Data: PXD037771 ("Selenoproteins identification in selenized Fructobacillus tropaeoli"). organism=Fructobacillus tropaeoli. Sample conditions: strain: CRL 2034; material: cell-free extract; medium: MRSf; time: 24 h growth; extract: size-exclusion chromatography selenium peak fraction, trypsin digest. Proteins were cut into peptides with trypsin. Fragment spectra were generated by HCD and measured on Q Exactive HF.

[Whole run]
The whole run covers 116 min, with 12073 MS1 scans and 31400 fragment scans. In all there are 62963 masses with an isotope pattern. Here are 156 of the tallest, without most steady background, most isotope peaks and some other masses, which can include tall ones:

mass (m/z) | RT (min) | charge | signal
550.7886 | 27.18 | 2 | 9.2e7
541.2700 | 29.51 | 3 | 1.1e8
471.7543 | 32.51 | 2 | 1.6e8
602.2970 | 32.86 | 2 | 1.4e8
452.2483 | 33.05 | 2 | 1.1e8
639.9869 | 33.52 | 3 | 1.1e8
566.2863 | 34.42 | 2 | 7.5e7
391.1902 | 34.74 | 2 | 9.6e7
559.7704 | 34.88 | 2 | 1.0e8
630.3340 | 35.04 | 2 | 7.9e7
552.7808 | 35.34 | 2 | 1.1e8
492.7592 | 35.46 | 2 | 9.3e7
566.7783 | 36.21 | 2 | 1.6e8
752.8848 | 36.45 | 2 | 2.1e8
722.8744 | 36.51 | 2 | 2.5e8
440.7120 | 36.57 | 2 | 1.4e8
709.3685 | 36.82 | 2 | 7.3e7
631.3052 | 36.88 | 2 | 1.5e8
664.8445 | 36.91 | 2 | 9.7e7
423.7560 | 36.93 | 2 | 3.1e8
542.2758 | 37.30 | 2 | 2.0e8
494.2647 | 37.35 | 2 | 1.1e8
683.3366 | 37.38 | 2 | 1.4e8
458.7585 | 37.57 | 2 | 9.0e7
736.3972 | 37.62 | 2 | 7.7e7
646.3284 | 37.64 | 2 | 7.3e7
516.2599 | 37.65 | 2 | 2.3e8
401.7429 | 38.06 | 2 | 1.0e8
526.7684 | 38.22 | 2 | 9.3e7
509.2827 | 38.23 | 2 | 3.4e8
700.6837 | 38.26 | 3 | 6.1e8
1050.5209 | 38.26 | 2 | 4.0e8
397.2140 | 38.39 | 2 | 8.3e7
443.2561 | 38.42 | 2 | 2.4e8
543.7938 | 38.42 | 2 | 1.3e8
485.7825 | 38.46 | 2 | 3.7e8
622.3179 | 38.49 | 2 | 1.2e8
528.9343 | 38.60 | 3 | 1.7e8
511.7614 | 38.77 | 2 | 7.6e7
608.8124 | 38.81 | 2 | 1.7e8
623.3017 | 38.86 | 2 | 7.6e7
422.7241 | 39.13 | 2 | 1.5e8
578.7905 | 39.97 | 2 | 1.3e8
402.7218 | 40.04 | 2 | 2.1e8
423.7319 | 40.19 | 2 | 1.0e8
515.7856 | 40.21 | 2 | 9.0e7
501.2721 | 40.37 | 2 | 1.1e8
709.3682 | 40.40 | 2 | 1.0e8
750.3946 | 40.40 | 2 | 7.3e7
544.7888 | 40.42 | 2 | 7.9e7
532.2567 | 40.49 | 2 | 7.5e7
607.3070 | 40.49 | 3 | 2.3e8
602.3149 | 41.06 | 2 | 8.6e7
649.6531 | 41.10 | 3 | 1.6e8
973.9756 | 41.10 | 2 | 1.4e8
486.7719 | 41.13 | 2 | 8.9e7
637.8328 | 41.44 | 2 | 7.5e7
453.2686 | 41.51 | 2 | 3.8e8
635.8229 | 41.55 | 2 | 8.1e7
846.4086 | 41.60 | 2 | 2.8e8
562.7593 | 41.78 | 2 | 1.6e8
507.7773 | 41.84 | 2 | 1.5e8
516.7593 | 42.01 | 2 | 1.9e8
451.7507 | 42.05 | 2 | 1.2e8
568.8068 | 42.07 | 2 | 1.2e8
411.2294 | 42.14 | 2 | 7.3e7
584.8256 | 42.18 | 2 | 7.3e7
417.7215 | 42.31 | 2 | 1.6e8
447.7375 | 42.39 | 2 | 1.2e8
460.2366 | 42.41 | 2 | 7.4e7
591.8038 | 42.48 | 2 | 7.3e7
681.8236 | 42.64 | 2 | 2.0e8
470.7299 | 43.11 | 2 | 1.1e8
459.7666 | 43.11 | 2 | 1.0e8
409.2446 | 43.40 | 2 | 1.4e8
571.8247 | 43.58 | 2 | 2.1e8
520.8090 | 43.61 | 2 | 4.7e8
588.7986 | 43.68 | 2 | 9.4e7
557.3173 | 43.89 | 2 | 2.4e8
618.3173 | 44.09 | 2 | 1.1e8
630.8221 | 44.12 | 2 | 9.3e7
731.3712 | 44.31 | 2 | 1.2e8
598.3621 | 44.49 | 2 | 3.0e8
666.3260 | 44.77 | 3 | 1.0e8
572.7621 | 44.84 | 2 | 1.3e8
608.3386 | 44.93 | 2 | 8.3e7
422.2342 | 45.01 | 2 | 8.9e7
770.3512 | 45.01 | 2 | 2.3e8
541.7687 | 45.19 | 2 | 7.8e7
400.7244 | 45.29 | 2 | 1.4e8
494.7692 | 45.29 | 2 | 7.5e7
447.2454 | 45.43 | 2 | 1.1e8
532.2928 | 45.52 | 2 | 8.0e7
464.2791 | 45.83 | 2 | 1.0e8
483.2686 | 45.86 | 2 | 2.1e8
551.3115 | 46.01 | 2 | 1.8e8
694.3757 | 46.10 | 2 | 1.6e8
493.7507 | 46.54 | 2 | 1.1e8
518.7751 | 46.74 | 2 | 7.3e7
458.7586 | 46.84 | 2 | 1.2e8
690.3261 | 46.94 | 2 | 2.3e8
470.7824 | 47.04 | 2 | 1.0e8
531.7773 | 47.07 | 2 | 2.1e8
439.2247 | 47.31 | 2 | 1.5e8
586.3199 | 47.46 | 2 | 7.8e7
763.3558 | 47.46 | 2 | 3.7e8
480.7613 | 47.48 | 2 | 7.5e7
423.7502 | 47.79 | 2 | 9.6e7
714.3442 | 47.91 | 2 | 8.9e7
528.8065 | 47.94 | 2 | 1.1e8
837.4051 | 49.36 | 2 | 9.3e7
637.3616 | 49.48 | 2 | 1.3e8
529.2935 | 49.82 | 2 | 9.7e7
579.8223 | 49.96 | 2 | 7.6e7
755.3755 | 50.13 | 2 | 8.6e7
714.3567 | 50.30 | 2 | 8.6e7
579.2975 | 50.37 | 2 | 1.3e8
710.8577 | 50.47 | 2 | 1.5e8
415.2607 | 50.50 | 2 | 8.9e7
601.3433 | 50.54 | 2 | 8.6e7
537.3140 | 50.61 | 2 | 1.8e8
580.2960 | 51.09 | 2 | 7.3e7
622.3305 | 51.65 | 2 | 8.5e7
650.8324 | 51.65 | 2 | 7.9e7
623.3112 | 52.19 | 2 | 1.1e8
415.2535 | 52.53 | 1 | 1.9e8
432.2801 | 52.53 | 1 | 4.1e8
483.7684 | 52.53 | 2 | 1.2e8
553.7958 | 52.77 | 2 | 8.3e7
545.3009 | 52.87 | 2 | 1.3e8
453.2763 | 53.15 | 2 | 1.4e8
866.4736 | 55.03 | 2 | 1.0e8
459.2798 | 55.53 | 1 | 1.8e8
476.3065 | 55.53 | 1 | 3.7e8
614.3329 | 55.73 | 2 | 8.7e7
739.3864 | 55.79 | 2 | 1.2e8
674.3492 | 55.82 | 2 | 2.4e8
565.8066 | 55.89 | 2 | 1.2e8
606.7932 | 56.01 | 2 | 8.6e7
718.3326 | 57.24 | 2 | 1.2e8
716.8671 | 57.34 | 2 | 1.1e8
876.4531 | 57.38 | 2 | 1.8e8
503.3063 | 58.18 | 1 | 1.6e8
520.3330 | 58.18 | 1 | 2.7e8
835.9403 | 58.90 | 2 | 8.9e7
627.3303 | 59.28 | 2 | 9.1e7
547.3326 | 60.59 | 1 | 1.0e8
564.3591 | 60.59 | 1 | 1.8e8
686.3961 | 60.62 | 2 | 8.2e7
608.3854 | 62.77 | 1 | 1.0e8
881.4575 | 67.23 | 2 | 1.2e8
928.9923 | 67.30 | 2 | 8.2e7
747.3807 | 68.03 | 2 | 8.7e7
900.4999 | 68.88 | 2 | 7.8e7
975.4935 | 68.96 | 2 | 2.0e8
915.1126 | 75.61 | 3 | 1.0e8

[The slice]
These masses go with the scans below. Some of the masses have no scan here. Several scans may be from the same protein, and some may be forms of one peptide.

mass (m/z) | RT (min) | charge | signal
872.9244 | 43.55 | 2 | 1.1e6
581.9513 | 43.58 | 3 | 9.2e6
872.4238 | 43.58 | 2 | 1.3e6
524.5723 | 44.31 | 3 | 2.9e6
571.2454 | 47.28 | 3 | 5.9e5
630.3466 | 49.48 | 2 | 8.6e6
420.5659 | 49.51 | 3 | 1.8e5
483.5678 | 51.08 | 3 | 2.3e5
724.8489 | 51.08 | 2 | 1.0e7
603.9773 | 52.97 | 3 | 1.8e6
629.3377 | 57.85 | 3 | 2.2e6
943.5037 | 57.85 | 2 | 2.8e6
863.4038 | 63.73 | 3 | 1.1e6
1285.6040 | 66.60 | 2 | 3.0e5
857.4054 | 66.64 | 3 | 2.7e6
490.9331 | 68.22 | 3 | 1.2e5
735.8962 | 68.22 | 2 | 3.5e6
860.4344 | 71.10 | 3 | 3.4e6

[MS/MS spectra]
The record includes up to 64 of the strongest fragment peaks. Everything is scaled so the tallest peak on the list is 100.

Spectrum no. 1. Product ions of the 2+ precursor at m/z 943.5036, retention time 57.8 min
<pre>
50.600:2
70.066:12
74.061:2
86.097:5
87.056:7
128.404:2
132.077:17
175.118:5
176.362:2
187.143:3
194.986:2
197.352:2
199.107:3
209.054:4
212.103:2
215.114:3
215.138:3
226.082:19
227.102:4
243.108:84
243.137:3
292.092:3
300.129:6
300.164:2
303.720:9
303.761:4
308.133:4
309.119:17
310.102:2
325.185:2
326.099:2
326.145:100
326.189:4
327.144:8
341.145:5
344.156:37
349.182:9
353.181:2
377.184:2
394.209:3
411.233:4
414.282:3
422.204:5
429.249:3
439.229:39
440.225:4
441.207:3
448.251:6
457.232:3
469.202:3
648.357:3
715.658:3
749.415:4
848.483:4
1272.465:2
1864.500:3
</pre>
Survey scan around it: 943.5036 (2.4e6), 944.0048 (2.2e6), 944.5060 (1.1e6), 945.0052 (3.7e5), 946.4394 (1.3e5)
ID: NQTLPENGAIVTSIVSSR
How sure: 0.99
Next best: none in contention
Source protein: phosphoglucomutase (alpha-D-glucose-1,6-bisphosphate-dependent) (R53137_KAKDMLNK_00391, A0ABM9MQI1)
Annotation:
* 175.12 = y1
* 349.18 = y3
* 448.25 = y4
* 749.42 = y7
* 848.48 = y8
* 243.11 = b2
* 344.16 = b3
* 226.08 = b2-NH3
* 326.15 = b3-H2O
* 439.23 = b4-H2O
* 87.06 = a1
* 215.11 = a2
* 187.14 = internal TL-CO
* 199.11 = internal PE-CO
* 215.14 = internal TL
* 227.10 = internal PE
* 341.15 = internal PEN
* 469.20 = internal PENGA
* 70.07 = imm. P
* 74.06 = imm. T
* 86.10 = imm. L/I

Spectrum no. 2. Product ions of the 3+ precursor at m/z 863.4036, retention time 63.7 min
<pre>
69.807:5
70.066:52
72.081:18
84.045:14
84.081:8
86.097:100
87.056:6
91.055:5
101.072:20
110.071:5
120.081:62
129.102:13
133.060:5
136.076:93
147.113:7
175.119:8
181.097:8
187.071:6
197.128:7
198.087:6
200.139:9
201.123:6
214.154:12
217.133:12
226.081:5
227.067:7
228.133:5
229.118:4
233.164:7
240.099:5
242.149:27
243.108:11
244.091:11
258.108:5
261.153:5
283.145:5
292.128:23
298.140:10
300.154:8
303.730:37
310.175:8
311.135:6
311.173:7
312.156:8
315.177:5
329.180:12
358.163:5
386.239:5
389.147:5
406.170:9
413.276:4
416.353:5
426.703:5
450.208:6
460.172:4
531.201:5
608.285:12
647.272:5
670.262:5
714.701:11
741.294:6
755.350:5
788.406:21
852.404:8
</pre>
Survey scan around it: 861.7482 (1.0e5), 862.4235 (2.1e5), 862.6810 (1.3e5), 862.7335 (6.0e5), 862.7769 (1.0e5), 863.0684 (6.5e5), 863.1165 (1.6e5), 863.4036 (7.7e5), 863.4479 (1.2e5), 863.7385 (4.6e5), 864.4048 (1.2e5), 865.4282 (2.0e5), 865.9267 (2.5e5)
ID: QLSPAEQEDAFYQNLPFGTAGM[Oxidation]R picked at isotope +2
How sure: 0.65
Next best: none in contention
Source protein: phosphoglucomutase (alpha-D-glucose-1,6-bisphosphate-dependent) (R53137_KAKDMLNK_00391, A0ABM9MQI1), if the peptide is right
Annotation:
* 175.12 = y1
* 450.21 = y4
* 608.29 = y6
* 755.35 = y7
* 852.40 = y8
* 426.70 = y8++
* 242.15 = b2
* 329.18 = b3
* 315.18 = y3-CH4SO
* 788.41 = y8-CH4SO
* 311.17 = b3-H2O
* 312.16 = b3-NH3
* 101.07 = a1
* 214.15 = a2
* 187.07 = internal DA
* 200.14 = internal NL-CO
* 201.12 = internal LS
* 228.13 = internal NL
* 240.10 = internal EQ-H2O
* 243.11 = internal QN
* 258.11 = internal EQ
* 292.13 = internal YQ
* 298.14 = internal PAE
* 406.17 = internal YQN
* 670.26 = internal PAEQED
* 70.07 = imm. P
* 84.05 = imm. E-H2O
* 86.10 = imm. L/I
* 87.06 = imm. N
* 120.08 = imm. F
* 136.08 = imm. Y

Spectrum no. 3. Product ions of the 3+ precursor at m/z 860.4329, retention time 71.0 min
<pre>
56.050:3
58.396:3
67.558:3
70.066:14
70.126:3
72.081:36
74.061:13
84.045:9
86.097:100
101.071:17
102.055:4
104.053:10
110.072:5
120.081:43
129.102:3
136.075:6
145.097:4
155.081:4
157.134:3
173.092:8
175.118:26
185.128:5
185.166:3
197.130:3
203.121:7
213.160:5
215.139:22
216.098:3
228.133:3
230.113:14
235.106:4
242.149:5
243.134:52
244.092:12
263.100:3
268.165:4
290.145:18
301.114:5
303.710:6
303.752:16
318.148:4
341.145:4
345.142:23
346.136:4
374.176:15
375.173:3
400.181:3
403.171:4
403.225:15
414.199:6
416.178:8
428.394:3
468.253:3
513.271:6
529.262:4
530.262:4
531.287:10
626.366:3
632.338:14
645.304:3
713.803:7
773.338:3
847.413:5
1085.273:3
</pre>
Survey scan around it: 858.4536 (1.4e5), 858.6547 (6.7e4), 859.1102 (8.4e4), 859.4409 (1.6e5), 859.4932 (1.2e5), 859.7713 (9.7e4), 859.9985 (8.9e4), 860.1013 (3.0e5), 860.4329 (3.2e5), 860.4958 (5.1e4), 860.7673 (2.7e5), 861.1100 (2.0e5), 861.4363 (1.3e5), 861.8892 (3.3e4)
ID: LEMVGDQLVLATQDFASQTQIDR picked at isotope +1
How sure: 0.99
Next best: none in contention
Source protein: phosphoglucomutase (alpha-D-glucose-1,6-bisphosphate-dependent) (R53137_KAKDMLNK_00391, A0ABM9MQI1)
Annotation:
* 175.12 = y1
* 290.15 = y2
* 403.23 = y3
* 531.29 = y4
* 632.34 = y5
* 847.41 = y7
* 243.13 = b2
* 374.18 = b3
* 530.26 = b5
* 645.30 = b6
* 773.34 = b7
* 513.27 = y4-H2O
* 215.14 = a2
* 145.10 = internal AT-CO
* 155.08 = internal AT-H2O
* 157.13 = internal LA-CO
* 173.09 = internal AT
* 185.13 = internal LA
* 185.17 = internal LV-CO
* 213.16 = internal LV
* 216.10 = internal SQ
* 230.11 = internal TQ
* 235.11 = internal DF-CO
* 242.15 = internal QL
* 244.09 = internal DQ
* 263.10 = internal DF
* 301.11 = internal GDQ
* 345.14 = internal TQD
* 400.18 = internal VGDQ
* 414.20 = internal GDQL
* 416.18 = internal ATQD
* 72.08 = imm. V
* 74.06 = imm. T
* 84.05 = imm. E-H2O
* 86.10 = imm. L/I
* 101.07 = imm. Q
* 102.06 = imm. E
* 104.05 = imm. M
* 120.08 = imm. F

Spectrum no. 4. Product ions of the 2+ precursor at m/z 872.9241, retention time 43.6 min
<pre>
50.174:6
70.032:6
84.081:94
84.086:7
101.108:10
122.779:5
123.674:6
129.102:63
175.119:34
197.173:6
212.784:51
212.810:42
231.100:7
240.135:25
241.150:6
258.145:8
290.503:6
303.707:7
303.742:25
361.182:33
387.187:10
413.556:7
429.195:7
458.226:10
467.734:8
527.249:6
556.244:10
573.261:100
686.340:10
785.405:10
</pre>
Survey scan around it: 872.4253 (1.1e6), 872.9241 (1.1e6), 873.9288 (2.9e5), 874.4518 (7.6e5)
ID: KEEADLVVATDPDADR picked at isotope +1
How sure: 0.99
Next best: none in contention
Source protein: phosphoglucomutase (alpha-D-glucose-1,6-bisphosphate-dependent) (R53137_KAKDMLNK_00391, A0ABM9MQI1)
Annotation:
* 175.12 = y1
* 361.18 = y3
* 258.15 = b2
* 387.19 = b3
* 458.23 = b4
* 573.26 = b5
* 686.34 = b6
* 785.41 = b7
* 556.24 = y5-NH3
* 240.14 = b2-H2O
* 101.11 = a1
* 429.20 = internal EADL
* 84.08 = imm. K-NH3

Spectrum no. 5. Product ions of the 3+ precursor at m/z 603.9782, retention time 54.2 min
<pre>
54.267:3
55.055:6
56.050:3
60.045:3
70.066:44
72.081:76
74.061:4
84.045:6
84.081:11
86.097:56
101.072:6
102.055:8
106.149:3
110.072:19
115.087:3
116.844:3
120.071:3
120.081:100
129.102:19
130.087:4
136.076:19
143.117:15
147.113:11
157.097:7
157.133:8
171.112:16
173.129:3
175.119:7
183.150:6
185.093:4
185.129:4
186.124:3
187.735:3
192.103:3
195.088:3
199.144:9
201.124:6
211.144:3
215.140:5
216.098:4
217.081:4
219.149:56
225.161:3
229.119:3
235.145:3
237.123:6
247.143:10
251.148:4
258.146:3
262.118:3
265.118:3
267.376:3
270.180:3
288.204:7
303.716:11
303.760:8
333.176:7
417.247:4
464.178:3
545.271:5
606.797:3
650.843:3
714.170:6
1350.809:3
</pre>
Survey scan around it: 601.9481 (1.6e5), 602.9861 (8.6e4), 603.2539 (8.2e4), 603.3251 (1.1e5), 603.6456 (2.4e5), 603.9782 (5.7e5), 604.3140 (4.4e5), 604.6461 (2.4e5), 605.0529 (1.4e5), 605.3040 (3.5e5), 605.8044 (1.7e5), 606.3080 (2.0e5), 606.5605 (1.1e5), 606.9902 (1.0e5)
ID: FVYTPLHGTGQYIGEK
How sure: 0.70
Next best: none in contention
Source protein: phosphoglucomutase (alpha-D-glucose-1,6-bisphosphate-dependent) (R53137_KAKDMLNK_00391, A0ABM9MQI1), if the peptide is right
Annotation:
* 147.11 = y1
* 74.06 = y1++
* 333.18 = y3
* 545.27 = y10++
* 247.14 = b2
* 129.10 = y1-H2O
* 130.09 = y1-NH3
* 258.15 = y2-H2O
* 219.15 = a2
* 143.12 = internal IG-CO
* 171.11 = internal IG
* 183.15 = internal PL-CO
* 195.09 = internal HG
* 211.14 = internal PL
* 216.10 = internal GTG
* 237.12 = internal YT-CO
* 265.12 = internal YT
* 70.07 = imm. P
* 72.08 = imm. V
* 84.05 = imm. E-H2O
* 84.08 = imm. K-NH3
* 86.10 = imm. L/I
* 101.07 = imm. Q
* 102.06 = imm. E
* 110.07 = imm. H
* 120.08 = imm. F
* 136.08 = imm. Y

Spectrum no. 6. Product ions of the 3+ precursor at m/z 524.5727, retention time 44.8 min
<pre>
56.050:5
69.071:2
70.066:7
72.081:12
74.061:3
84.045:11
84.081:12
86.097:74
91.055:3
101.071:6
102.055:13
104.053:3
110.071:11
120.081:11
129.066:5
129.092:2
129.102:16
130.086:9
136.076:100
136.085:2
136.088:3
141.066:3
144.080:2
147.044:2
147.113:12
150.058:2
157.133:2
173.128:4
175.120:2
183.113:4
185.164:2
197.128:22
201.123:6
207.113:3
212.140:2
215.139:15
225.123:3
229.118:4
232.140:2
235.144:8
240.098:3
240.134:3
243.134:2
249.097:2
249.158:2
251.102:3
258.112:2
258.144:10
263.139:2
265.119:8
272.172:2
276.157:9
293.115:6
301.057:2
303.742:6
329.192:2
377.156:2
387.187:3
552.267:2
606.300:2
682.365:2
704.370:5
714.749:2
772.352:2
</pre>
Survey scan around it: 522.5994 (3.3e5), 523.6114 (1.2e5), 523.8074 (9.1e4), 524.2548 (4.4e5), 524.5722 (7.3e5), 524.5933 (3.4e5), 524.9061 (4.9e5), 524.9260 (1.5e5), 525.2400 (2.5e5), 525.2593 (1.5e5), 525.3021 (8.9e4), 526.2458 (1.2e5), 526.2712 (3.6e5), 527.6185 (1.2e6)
ID: ELYEQHGYFEEK
How sure: 0.90
Next best: none in contention
Source protein: phosphoglucomutase (alpha-D-glucose-1,6-bisphosphate-dependent) (R53137_KAKDMLNK_00391, A0ABM9MQI1)
Annotation:
* 147.11 = y1
* 74.06 = y1++
* 276.16 = y2
* 552.27 = y4
* 772.35 = y6
* 243.13 = b2
* 129.10 = y1-H2O
* 130.09 = y1-NH3
* 258.14 = y2-H2O
* 387.19 = y3-H2O
* 225.12 = b2-H2O
* 102.06 = a1
* 215.14 = a2
* 265.12 = internal YE-CO
* 293.12 = internal YE
* 84.05 = imm. E-H2O
* 84.08 = imm. K-NH3
* 86.10 = imm. L/I
* 101.07 = imm. Q
* 110.07 = imm. H
* 120.08 = imm. F
* 136.08 = imm. Y

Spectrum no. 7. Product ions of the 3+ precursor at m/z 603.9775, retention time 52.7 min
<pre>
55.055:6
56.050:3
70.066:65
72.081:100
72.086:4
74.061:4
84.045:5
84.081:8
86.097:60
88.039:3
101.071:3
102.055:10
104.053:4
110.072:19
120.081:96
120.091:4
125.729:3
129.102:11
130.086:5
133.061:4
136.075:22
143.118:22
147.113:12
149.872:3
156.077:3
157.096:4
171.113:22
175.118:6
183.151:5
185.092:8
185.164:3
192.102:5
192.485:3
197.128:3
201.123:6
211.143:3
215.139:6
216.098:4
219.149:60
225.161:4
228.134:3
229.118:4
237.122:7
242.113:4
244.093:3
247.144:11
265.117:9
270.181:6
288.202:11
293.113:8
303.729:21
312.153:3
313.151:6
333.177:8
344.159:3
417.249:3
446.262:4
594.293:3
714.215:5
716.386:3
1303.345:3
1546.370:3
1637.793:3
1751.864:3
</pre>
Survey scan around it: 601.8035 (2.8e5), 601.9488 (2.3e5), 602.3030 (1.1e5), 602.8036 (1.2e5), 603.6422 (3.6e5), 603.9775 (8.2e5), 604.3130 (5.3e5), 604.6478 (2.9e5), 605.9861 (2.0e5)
ID: FVYTPLHGTGQYIGEK
How sure: 0.70
Next best: none in contention
Source protein: phosphoglucomutase (alpha-D-glucose-1,6-bisphosphate-dependent) (R53137_KAKDMLNK_00391, A0ABM9MQI1), if the peptide is right
Annotation:
* 147.11 = y1
* 74.06 = y1++
* 333.18 = y3
* 446.26 = y4
* 247.14 = b2
* 129.10 = y1-H2O
* 130.09 = y1-NH3
* 219.15 = a2
* 143.12 = internal IG-CO
* 171.11 = internal IG
* 183.15 = internal PL-CO
* 211.14 = internal PL
* 216.10 = internal GTG
* 237.12 = internal YT-CO
* 265.12 = internal YT
* 344.16 = internal GTGQ
* 70.07 = imm. P
* 72.08 = imm. V
* 84.05 = imm. E-H2O
* 84.08 = imm. K-NH3
* 86.10 = imm. L/I
* 101.07 = imm. Q
* 102.06 = imm. E
* 110.07 = imm. H
* 120.08 = imm. F
* 136.08 = imm. Y

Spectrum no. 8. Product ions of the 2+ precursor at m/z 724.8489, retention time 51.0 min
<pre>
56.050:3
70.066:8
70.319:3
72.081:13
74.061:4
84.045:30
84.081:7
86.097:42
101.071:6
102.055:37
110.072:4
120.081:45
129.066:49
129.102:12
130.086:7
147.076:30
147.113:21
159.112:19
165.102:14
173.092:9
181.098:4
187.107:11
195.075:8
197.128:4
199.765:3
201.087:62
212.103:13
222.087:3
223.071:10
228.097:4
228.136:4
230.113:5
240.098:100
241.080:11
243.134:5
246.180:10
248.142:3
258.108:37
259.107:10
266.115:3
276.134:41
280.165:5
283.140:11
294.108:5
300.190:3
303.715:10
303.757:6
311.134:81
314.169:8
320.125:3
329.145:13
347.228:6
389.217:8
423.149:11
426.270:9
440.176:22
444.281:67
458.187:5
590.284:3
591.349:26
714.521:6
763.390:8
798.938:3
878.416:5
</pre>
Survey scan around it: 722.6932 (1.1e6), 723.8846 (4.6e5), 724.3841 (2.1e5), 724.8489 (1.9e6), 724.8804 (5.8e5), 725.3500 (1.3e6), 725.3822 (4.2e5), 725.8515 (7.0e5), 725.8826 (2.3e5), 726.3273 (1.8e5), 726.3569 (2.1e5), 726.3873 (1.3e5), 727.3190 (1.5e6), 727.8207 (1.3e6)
ID: EQAELDGDFPTVK
How sure: 0.99
Next best: none in contention
Source protein: phosphoglucomutase (alpha-D-glucose-1,6-bisphosphate-dependent) (R53137_KAKDMLNK_00391, A0ABM9MQI1)
Annotation:
* 147.11 = y1
* 246.18 = y2
* 347.23 = y3
* 444.28 = y4
* 591.35 = y5
* 763.39 = y7
* 878.42 = y8
* 258.11 = b2
* 329.15 = b3
* 458.19 = b4
* 129.10 = y1-H2O
* 130.09 = y1-NH3
* 426.27 = y4-H2O
* 240.10 = b2-H2O
* 241.08 = b2-NH3
* 311.13 = b3-H2O
* 440.18 = b4-H2O
* 102.06 = a1
* 230.11 = a2
* 173.09 = internal AE-CO
* 201.09 = internal AE
* 243.13 = internal EL
* 314.17 = internal AEL
* 320.13 = internal GDF
* 70.07 = imm. P
* 72.08 = imm. V
* 74.06 = imm. T
* 84.05 = imm. E-H2O
* 84.08 = imm. K-NH3
* 86.10 = imm. L/I
* 101.07 = imm. Q
* 120.08 = imm. F

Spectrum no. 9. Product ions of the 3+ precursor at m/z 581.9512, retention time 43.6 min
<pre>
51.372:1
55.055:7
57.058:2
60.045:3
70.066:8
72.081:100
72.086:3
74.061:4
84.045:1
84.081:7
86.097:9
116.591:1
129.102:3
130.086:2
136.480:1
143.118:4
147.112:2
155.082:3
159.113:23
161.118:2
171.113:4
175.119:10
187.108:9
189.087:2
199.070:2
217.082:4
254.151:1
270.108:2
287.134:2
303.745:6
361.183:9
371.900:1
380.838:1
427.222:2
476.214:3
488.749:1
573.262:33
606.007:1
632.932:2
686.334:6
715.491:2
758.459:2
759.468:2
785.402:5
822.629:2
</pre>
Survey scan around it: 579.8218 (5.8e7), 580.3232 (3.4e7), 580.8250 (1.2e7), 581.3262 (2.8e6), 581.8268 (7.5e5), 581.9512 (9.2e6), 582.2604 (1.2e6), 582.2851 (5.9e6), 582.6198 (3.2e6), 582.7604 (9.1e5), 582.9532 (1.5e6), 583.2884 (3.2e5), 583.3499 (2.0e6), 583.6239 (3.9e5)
ID: KEEADLVVATDPDADR
How sure: 0.90
Next best: none in contention
Source protein: phosphoglucomutase (alpha-D-glucose-1,6-bisphosphate-dependent) (R53137_KAKDMLNK_00391, A0ABM9MQI1)
Annotation:
* 175.12 = y1
* 361.18 = y3
* 476.21 = y4
* 573.26 = b5
* 287.13 = b5++
* 686.33 = b6
* 785.40 = b7
* 143.12 = internal VA-CO
* 171.11 = internal VA
* 189.09 = internal TD-CO
* 199.07 = internal TD-H2O
* 217.08 = internal TD
* 70.07 = imm. P
* 72.08 = imm. V
* 74.06 = imm. T
* 84.05 = imm. E-H2O
* 84.08 = imm. K-NH3
* 86.10 = imm. L/I

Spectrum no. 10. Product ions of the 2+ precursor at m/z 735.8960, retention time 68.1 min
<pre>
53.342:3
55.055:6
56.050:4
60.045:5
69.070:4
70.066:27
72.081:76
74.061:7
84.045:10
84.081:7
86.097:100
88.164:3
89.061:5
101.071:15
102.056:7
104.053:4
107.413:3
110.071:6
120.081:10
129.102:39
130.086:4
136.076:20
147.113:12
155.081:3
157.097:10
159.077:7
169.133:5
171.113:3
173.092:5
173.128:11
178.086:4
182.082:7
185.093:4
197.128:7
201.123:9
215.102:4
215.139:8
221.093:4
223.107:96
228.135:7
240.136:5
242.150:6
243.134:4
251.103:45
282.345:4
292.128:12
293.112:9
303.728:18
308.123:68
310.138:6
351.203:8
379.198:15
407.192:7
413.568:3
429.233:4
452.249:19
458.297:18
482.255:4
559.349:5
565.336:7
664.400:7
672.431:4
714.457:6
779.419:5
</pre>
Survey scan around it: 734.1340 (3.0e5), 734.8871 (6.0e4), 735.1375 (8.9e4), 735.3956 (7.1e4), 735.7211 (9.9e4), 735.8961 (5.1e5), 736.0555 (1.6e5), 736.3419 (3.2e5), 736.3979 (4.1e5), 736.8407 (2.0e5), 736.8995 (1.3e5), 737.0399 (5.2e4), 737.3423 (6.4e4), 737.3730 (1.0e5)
ID: SYGVATLDVLTGFK
How sure: 0.99
Next best: none in contention
Source protein: phosphoglucomutase (alpha-D-glucose-1,6-bisphosphate-dependent) (R53137_KAKDMLNK_00391, A0ABM9MQI1)
Annotation:
* 147.11 = y1
* 351.20 = y3
* 452.25 = y4
* 565.34 = y5
* 664.40 = y6
* 779.42 = y7
* 251.10 = b2
* 308.12 = b3
* 407.19 = b4
* 129.10 = y1-H2O
* 130.09 = y1-NH3
* 60.05 = a1
* 223.11 = a2
* 379.20 = a4
* 155.08 = internal AT-H2O
* 157.10 = internal GV
* 159.08 = internal TG
* 171.11 = internal VA
* 173.09 = internal AT
* 197.13 = internal TL-H2O
* 215.10 = internal DV
* 215.14 = internal TL
* 221.09 = internal YG
* 228.14 = internal GVA
* 429.23 = internal TLDV
* 72.08 = imm. V
* 74.06 = imm. T
* 84.08 = imm. K-NH3
* 86.10 = imm. L/I
* 120.08 = imm. F
* 136.08 = imm. Y

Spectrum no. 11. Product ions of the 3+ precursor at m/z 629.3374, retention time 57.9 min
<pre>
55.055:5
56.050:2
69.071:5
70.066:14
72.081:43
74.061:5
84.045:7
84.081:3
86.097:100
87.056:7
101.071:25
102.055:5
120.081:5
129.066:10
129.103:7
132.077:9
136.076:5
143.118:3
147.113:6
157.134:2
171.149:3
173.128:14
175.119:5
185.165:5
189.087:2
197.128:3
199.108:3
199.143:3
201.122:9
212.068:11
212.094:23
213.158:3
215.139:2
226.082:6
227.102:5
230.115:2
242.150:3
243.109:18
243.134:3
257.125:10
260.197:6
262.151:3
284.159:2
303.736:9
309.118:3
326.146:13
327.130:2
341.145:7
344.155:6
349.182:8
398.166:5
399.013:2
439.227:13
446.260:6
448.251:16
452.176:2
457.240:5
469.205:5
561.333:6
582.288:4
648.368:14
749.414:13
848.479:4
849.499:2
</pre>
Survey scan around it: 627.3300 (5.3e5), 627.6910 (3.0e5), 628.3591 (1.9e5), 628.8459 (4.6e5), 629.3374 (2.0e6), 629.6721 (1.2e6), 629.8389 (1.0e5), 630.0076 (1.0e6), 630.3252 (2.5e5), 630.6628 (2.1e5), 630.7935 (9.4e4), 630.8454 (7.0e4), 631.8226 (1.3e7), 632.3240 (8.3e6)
The same neutral mass as scan 1, at another charge and at about the same time. Shared peaks include that scan's b2, b3, y1, y3, y4, y7 and y8.
ID: NQTLPENGAIVTSIVSSR
How sure: 0.99
Next best: none in contention
Source protein: phosphoglucomutase (alpha-D-glucose-1,6-bisphosphate-dependent) (R53137_KAKDMLNK_00391, A0ABM9MQI1)
Annotation:
* 175.12 = y1
* 262.15 = y2
* 349.18 = y3
* 448.25 = y4
* 561.33 = y5
* 648.37 = y6
* 749.41 = y7
* 848.48 = y8
* 243.11 = b2
* 344.16 = b3
* 457.24 = b4
* 226.08 = b2-NH3
* 326.15 = b3-H2O
* 327.13 = b3-NH3
* 439.23 = b4-H2O
* 87.06 = a1
* 129.07 = internal GA
* 173.13 = internal VT-CO
* 185.17 = internal IV-CO
* 189.09 = internal TS
* 197.13 = internal TL-H2O
* 199.11 = internal PE-CO
* 201.12 = internal VT
* 213.16 = internal IV
* 215.14 = internal TL
* 227.10 = internal PE
* 230.12 = internal QT
* 242.15 = internal GAI
* 341.15 = internal PEN
* 398.17 = internal PENG
* 469.21 = internal PENGA
* 582.29 = internal PENGAI
* 70.07 = imm. P
* 72.08 = imm. V
* 74.06 = imm. T
* 84.05 = imm. E-H2O
* 86.10 = imm. L/I
* 101.07 = imm. Q
* 102.06 = imm. E

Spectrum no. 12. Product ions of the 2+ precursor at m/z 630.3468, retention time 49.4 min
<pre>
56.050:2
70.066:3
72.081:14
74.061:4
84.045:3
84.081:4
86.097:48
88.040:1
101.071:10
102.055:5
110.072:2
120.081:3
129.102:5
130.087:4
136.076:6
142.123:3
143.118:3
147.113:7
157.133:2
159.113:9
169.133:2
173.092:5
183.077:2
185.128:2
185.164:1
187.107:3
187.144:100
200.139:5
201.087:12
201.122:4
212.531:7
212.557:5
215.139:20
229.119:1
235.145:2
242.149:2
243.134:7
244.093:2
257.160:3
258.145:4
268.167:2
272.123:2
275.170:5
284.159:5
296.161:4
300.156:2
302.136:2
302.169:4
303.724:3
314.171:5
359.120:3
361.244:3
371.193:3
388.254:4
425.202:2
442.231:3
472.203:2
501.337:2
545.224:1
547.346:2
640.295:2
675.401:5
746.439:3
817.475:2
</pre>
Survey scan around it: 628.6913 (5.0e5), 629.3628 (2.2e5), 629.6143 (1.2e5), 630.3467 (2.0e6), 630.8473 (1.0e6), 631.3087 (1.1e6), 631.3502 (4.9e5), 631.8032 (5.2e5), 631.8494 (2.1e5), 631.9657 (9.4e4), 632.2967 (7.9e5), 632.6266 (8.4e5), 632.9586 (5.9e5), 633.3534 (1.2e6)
ID: TISVDQDLIQK
How sure: 0.99
Next best: none in contention
Source protein: phosphoglucomutase (alpha-D-glucose-1,6-bisphosphate-dependent) (R53137_KAKDMLNK_00391, A0ABM9MQI1)
Annotation:
* 147.11 = y1
* 275.17 = y2
* 388.25 = y3
* 501.34 = y4
* 215.14 = b2
* 302.17 = b3
* 129.10 = y1-H2O
* 130.09 = y1-NH3
* 257.16 = y2-H2O
* 258.15 = y2-NH3
* 284.16 = b3-H2O
* 74.06 = a1
* 187.14 = a2
* 159.11 = internal SV-CO
* 187.11 = internal SV
* 201.12 = internal IS
* 229.12 = internal DL
* 242.15 = internal IQ
* 244.09 = internal DQ
* 302.14 = internal SVD
* 359.12 = internal DQD
* 472.20 = internal DQDL
* 72.08 = imm. V
* 84.05 = imm. Q-NH3
* 84.08 = imm. K-NH3
* 86.10 = imm. L/I
* 88.04 = imm. D
* 101.07 = imm. Q

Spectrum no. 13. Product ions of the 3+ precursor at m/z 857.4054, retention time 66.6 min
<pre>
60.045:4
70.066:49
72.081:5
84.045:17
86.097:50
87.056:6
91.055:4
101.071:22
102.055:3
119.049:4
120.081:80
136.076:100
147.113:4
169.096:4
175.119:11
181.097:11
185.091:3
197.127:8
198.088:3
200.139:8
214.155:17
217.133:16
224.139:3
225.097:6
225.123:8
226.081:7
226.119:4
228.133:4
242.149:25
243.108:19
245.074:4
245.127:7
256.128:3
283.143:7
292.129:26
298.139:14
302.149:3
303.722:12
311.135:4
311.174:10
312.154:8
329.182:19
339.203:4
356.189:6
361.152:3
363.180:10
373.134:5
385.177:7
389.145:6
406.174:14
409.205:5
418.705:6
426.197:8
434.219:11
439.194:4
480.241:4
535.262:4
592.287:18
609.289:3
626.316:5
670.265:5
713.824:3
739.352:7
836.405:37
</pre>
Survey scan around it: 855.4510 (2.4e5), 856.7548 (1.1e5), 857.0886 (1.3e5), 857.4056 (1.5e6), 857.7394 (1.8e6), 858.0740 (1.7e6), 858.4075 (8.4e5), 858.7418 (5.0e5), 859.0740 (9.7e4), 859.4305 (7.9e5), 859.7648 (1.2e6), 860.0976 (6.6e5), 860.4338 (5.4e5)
ID: QLSPAEQEDAFYQNLPFGTAGMR
How sure: 0.90
Next best: none in contention
Source protein: phosphoglucomutase (alpha-D-glucose-1,6-bisphosphate-dependent) (R53137_KAKDMLNK_00391, A0ABM9MQI1)
Annotation:
* 175.12 = y1
* 363.18 = y3
* 434.22 = y4
* 535.26 = y5
* 592.29 = y6
* 739.35 = y7
* 836.41 = y8
* 418.71 = y8++
* 242.15 = b2
* 329.18 = b3
* 626.32 = b6
* 224.14 = b2-H2O
* 225.12 = b2-NH3
* 311.17 = b3-H2O
* 312.15 = b3-NH3
* 409.21 = b4-NH3
* 480.24 = b5-NH3
* 609.29 = b6-NH3
* 101.07 = a1
* 214.16 = a2
* 169.10 = internal PA
* 185.09 = internal SP
* 200.14 = internal NL-CO
* 217.13 = internal PF-CO
* 228.13 = internal NL
* 243.11 = internal QN
* 245.07 = internal ED
* 245.13 = internal PF
* 256.13 = internal SPA
* 292.13 = internal YQ
* 298.14 = internal PAE
* 302.15 = internal PFG
* 356.19 = internal QNL
* 361.15 = internal TAGM
* 373.13 = internal QED
* 406.17 = internal YQN
* 426.20 = internal PAEQ
* 439.19 = internal FYQ
* 670.27 = internal PAEQED
* 60.05 = imm. S
* 70.07 = imm. P
* 84.05 = imm. E-H2O
* 86.10 = imm. L/I
* 87.06 = imm. N
* 102.06 = imm. E
* 120.08 = imm. F
* 136.08 = imm. Y

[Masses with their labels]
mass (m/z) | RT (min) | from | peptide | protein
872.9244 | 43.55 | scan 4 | KEEADLVVATDPDADR picked at isotope +1 | phosphoglucomutase (alpha-D-glucose-1,6-bisphosphate-dependent) (A0ABM9MQI1)
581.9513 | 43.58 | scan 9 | KEEADLVVATDPDADR | phosphoglucomutase (alpha-D-glucose-1,6-bisphosphate-dependent) (A0ABM9MQI1)
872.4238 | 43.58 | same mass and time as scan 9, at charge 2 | KEEADLVVATDPDADR | phosphoglucomutase (alpha-D-glucose-1,6-bisphosphate-dependent) (A0ABM9MQI1)
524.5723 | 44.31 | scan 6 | ELYEQHGYFEEK | phosphoglucomutase (alpha-D-glucose-1,6-bisphosphate-dependent) (A0ABM9MQI1)
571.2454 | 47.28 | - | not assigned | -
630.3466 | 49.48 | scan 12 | TISVDQDLIQK | phosphoglucomutase (alpha-D-glucose-1,6-bisphosphate-dependent) (A0ABM9MQI1)
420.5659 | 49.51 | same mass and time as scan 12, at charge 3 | TISVDQDLIQK | phosphoglucomutase (alpha-D-glucose-1,6-bisphosphate-dependent) (A0ABM9MQI1)
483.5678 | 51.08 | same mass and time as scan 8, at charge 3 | EQAELDGDFPTVK | phosphoglucomutase (alpha-D-glucose-1,6-bisphosphate-dependent) (A0ABM9MQI1)
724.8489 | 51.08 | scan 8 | EQAELDGDFPTVK | phosphoglucomutase (alpha-D-glucose-1,6-bisphosphate-dependent) (A0ABM9MQI1)
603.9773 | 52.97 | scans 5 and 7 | FVYTPLHGTGQYIGEK (uncertain) | phosphoglucomutase (alpha-D-glucose-1,6-bisphosphate-dependent) (A0ABM9MQI1), if the peptide is right
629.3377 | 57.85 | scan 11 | NQTLPENGAIVTSIVSSR | phosphoglucomutase (alpha-D-glucose-1,6-bisphosphate-dependent) (A0ABM9MQI1)
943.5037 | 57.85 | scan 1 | NQTLPENGAIVTSIVSSR | phosphoglucomutase (alpha-D-glucose-1,6-bisphosphate-dependent) (A0ABM9MQI1)
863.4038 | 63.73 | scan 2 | QLSPAEQEDAFYQNLPFGTAGM[Oxidation]R picked at isotope +2 (uncertain) | phosphoglucomutase (alpha-D-glucose-1,6-bisphosphate-dependent) (A0ABM9MQI1), if the peptide is right
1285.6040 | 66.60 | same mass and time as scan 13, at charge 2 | QLSPAEQEDAFYQNLPFGTAGMR | phosphoglucomutase (alpha-D-glucose-1,6-bisphosphate-dependent) (A0ABM9MQI1)
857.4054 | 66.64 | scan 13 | QLSPAEQEDAFYQNLPFGTAGMR | phosphoglucomutase (alpha-D-glucose-1,6-bisphosphate-dependent) (A0ABM9MQI1)
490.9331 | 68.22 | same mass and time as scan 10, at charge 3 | SYGVATLDVLTGFK | phosphoglucomutase (alpha-D-glucose-1,6-bisphosphate-dependent) (A0ABM9MQI1)
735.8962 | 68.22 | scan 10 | SYGVATLDVLTGFK | phosphoglucomutase (alpha-D-glucose-1,6-bisphosphate-dependent) (A0ABM9MQI1)
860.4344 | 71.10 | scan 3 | LEMVGDQLVLATQDFASQTQIDR picked at isotope +1 | phosphoglucomutase (alpha-D-glucose-1,6-bisphosphate-dependent) (A0ABM9MQI1)

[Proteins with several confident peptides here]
- Scans 1, 3, 4, 6, 8, 9, 10, 11, 12 and 13: 8 peptides of phosphoglucomutase (alpha-D-glucose-1,6-bisphosphate-dependent) (R53137_KAKDMLNK_00391, A0ABM9MQI1). These scans cover residues 25-47, 209-219, 256-268, 287-302, 337-354, 362-375, 440-451 and 478-500 of its 567 residues. Scans 2, 5 and 7 may belong here too.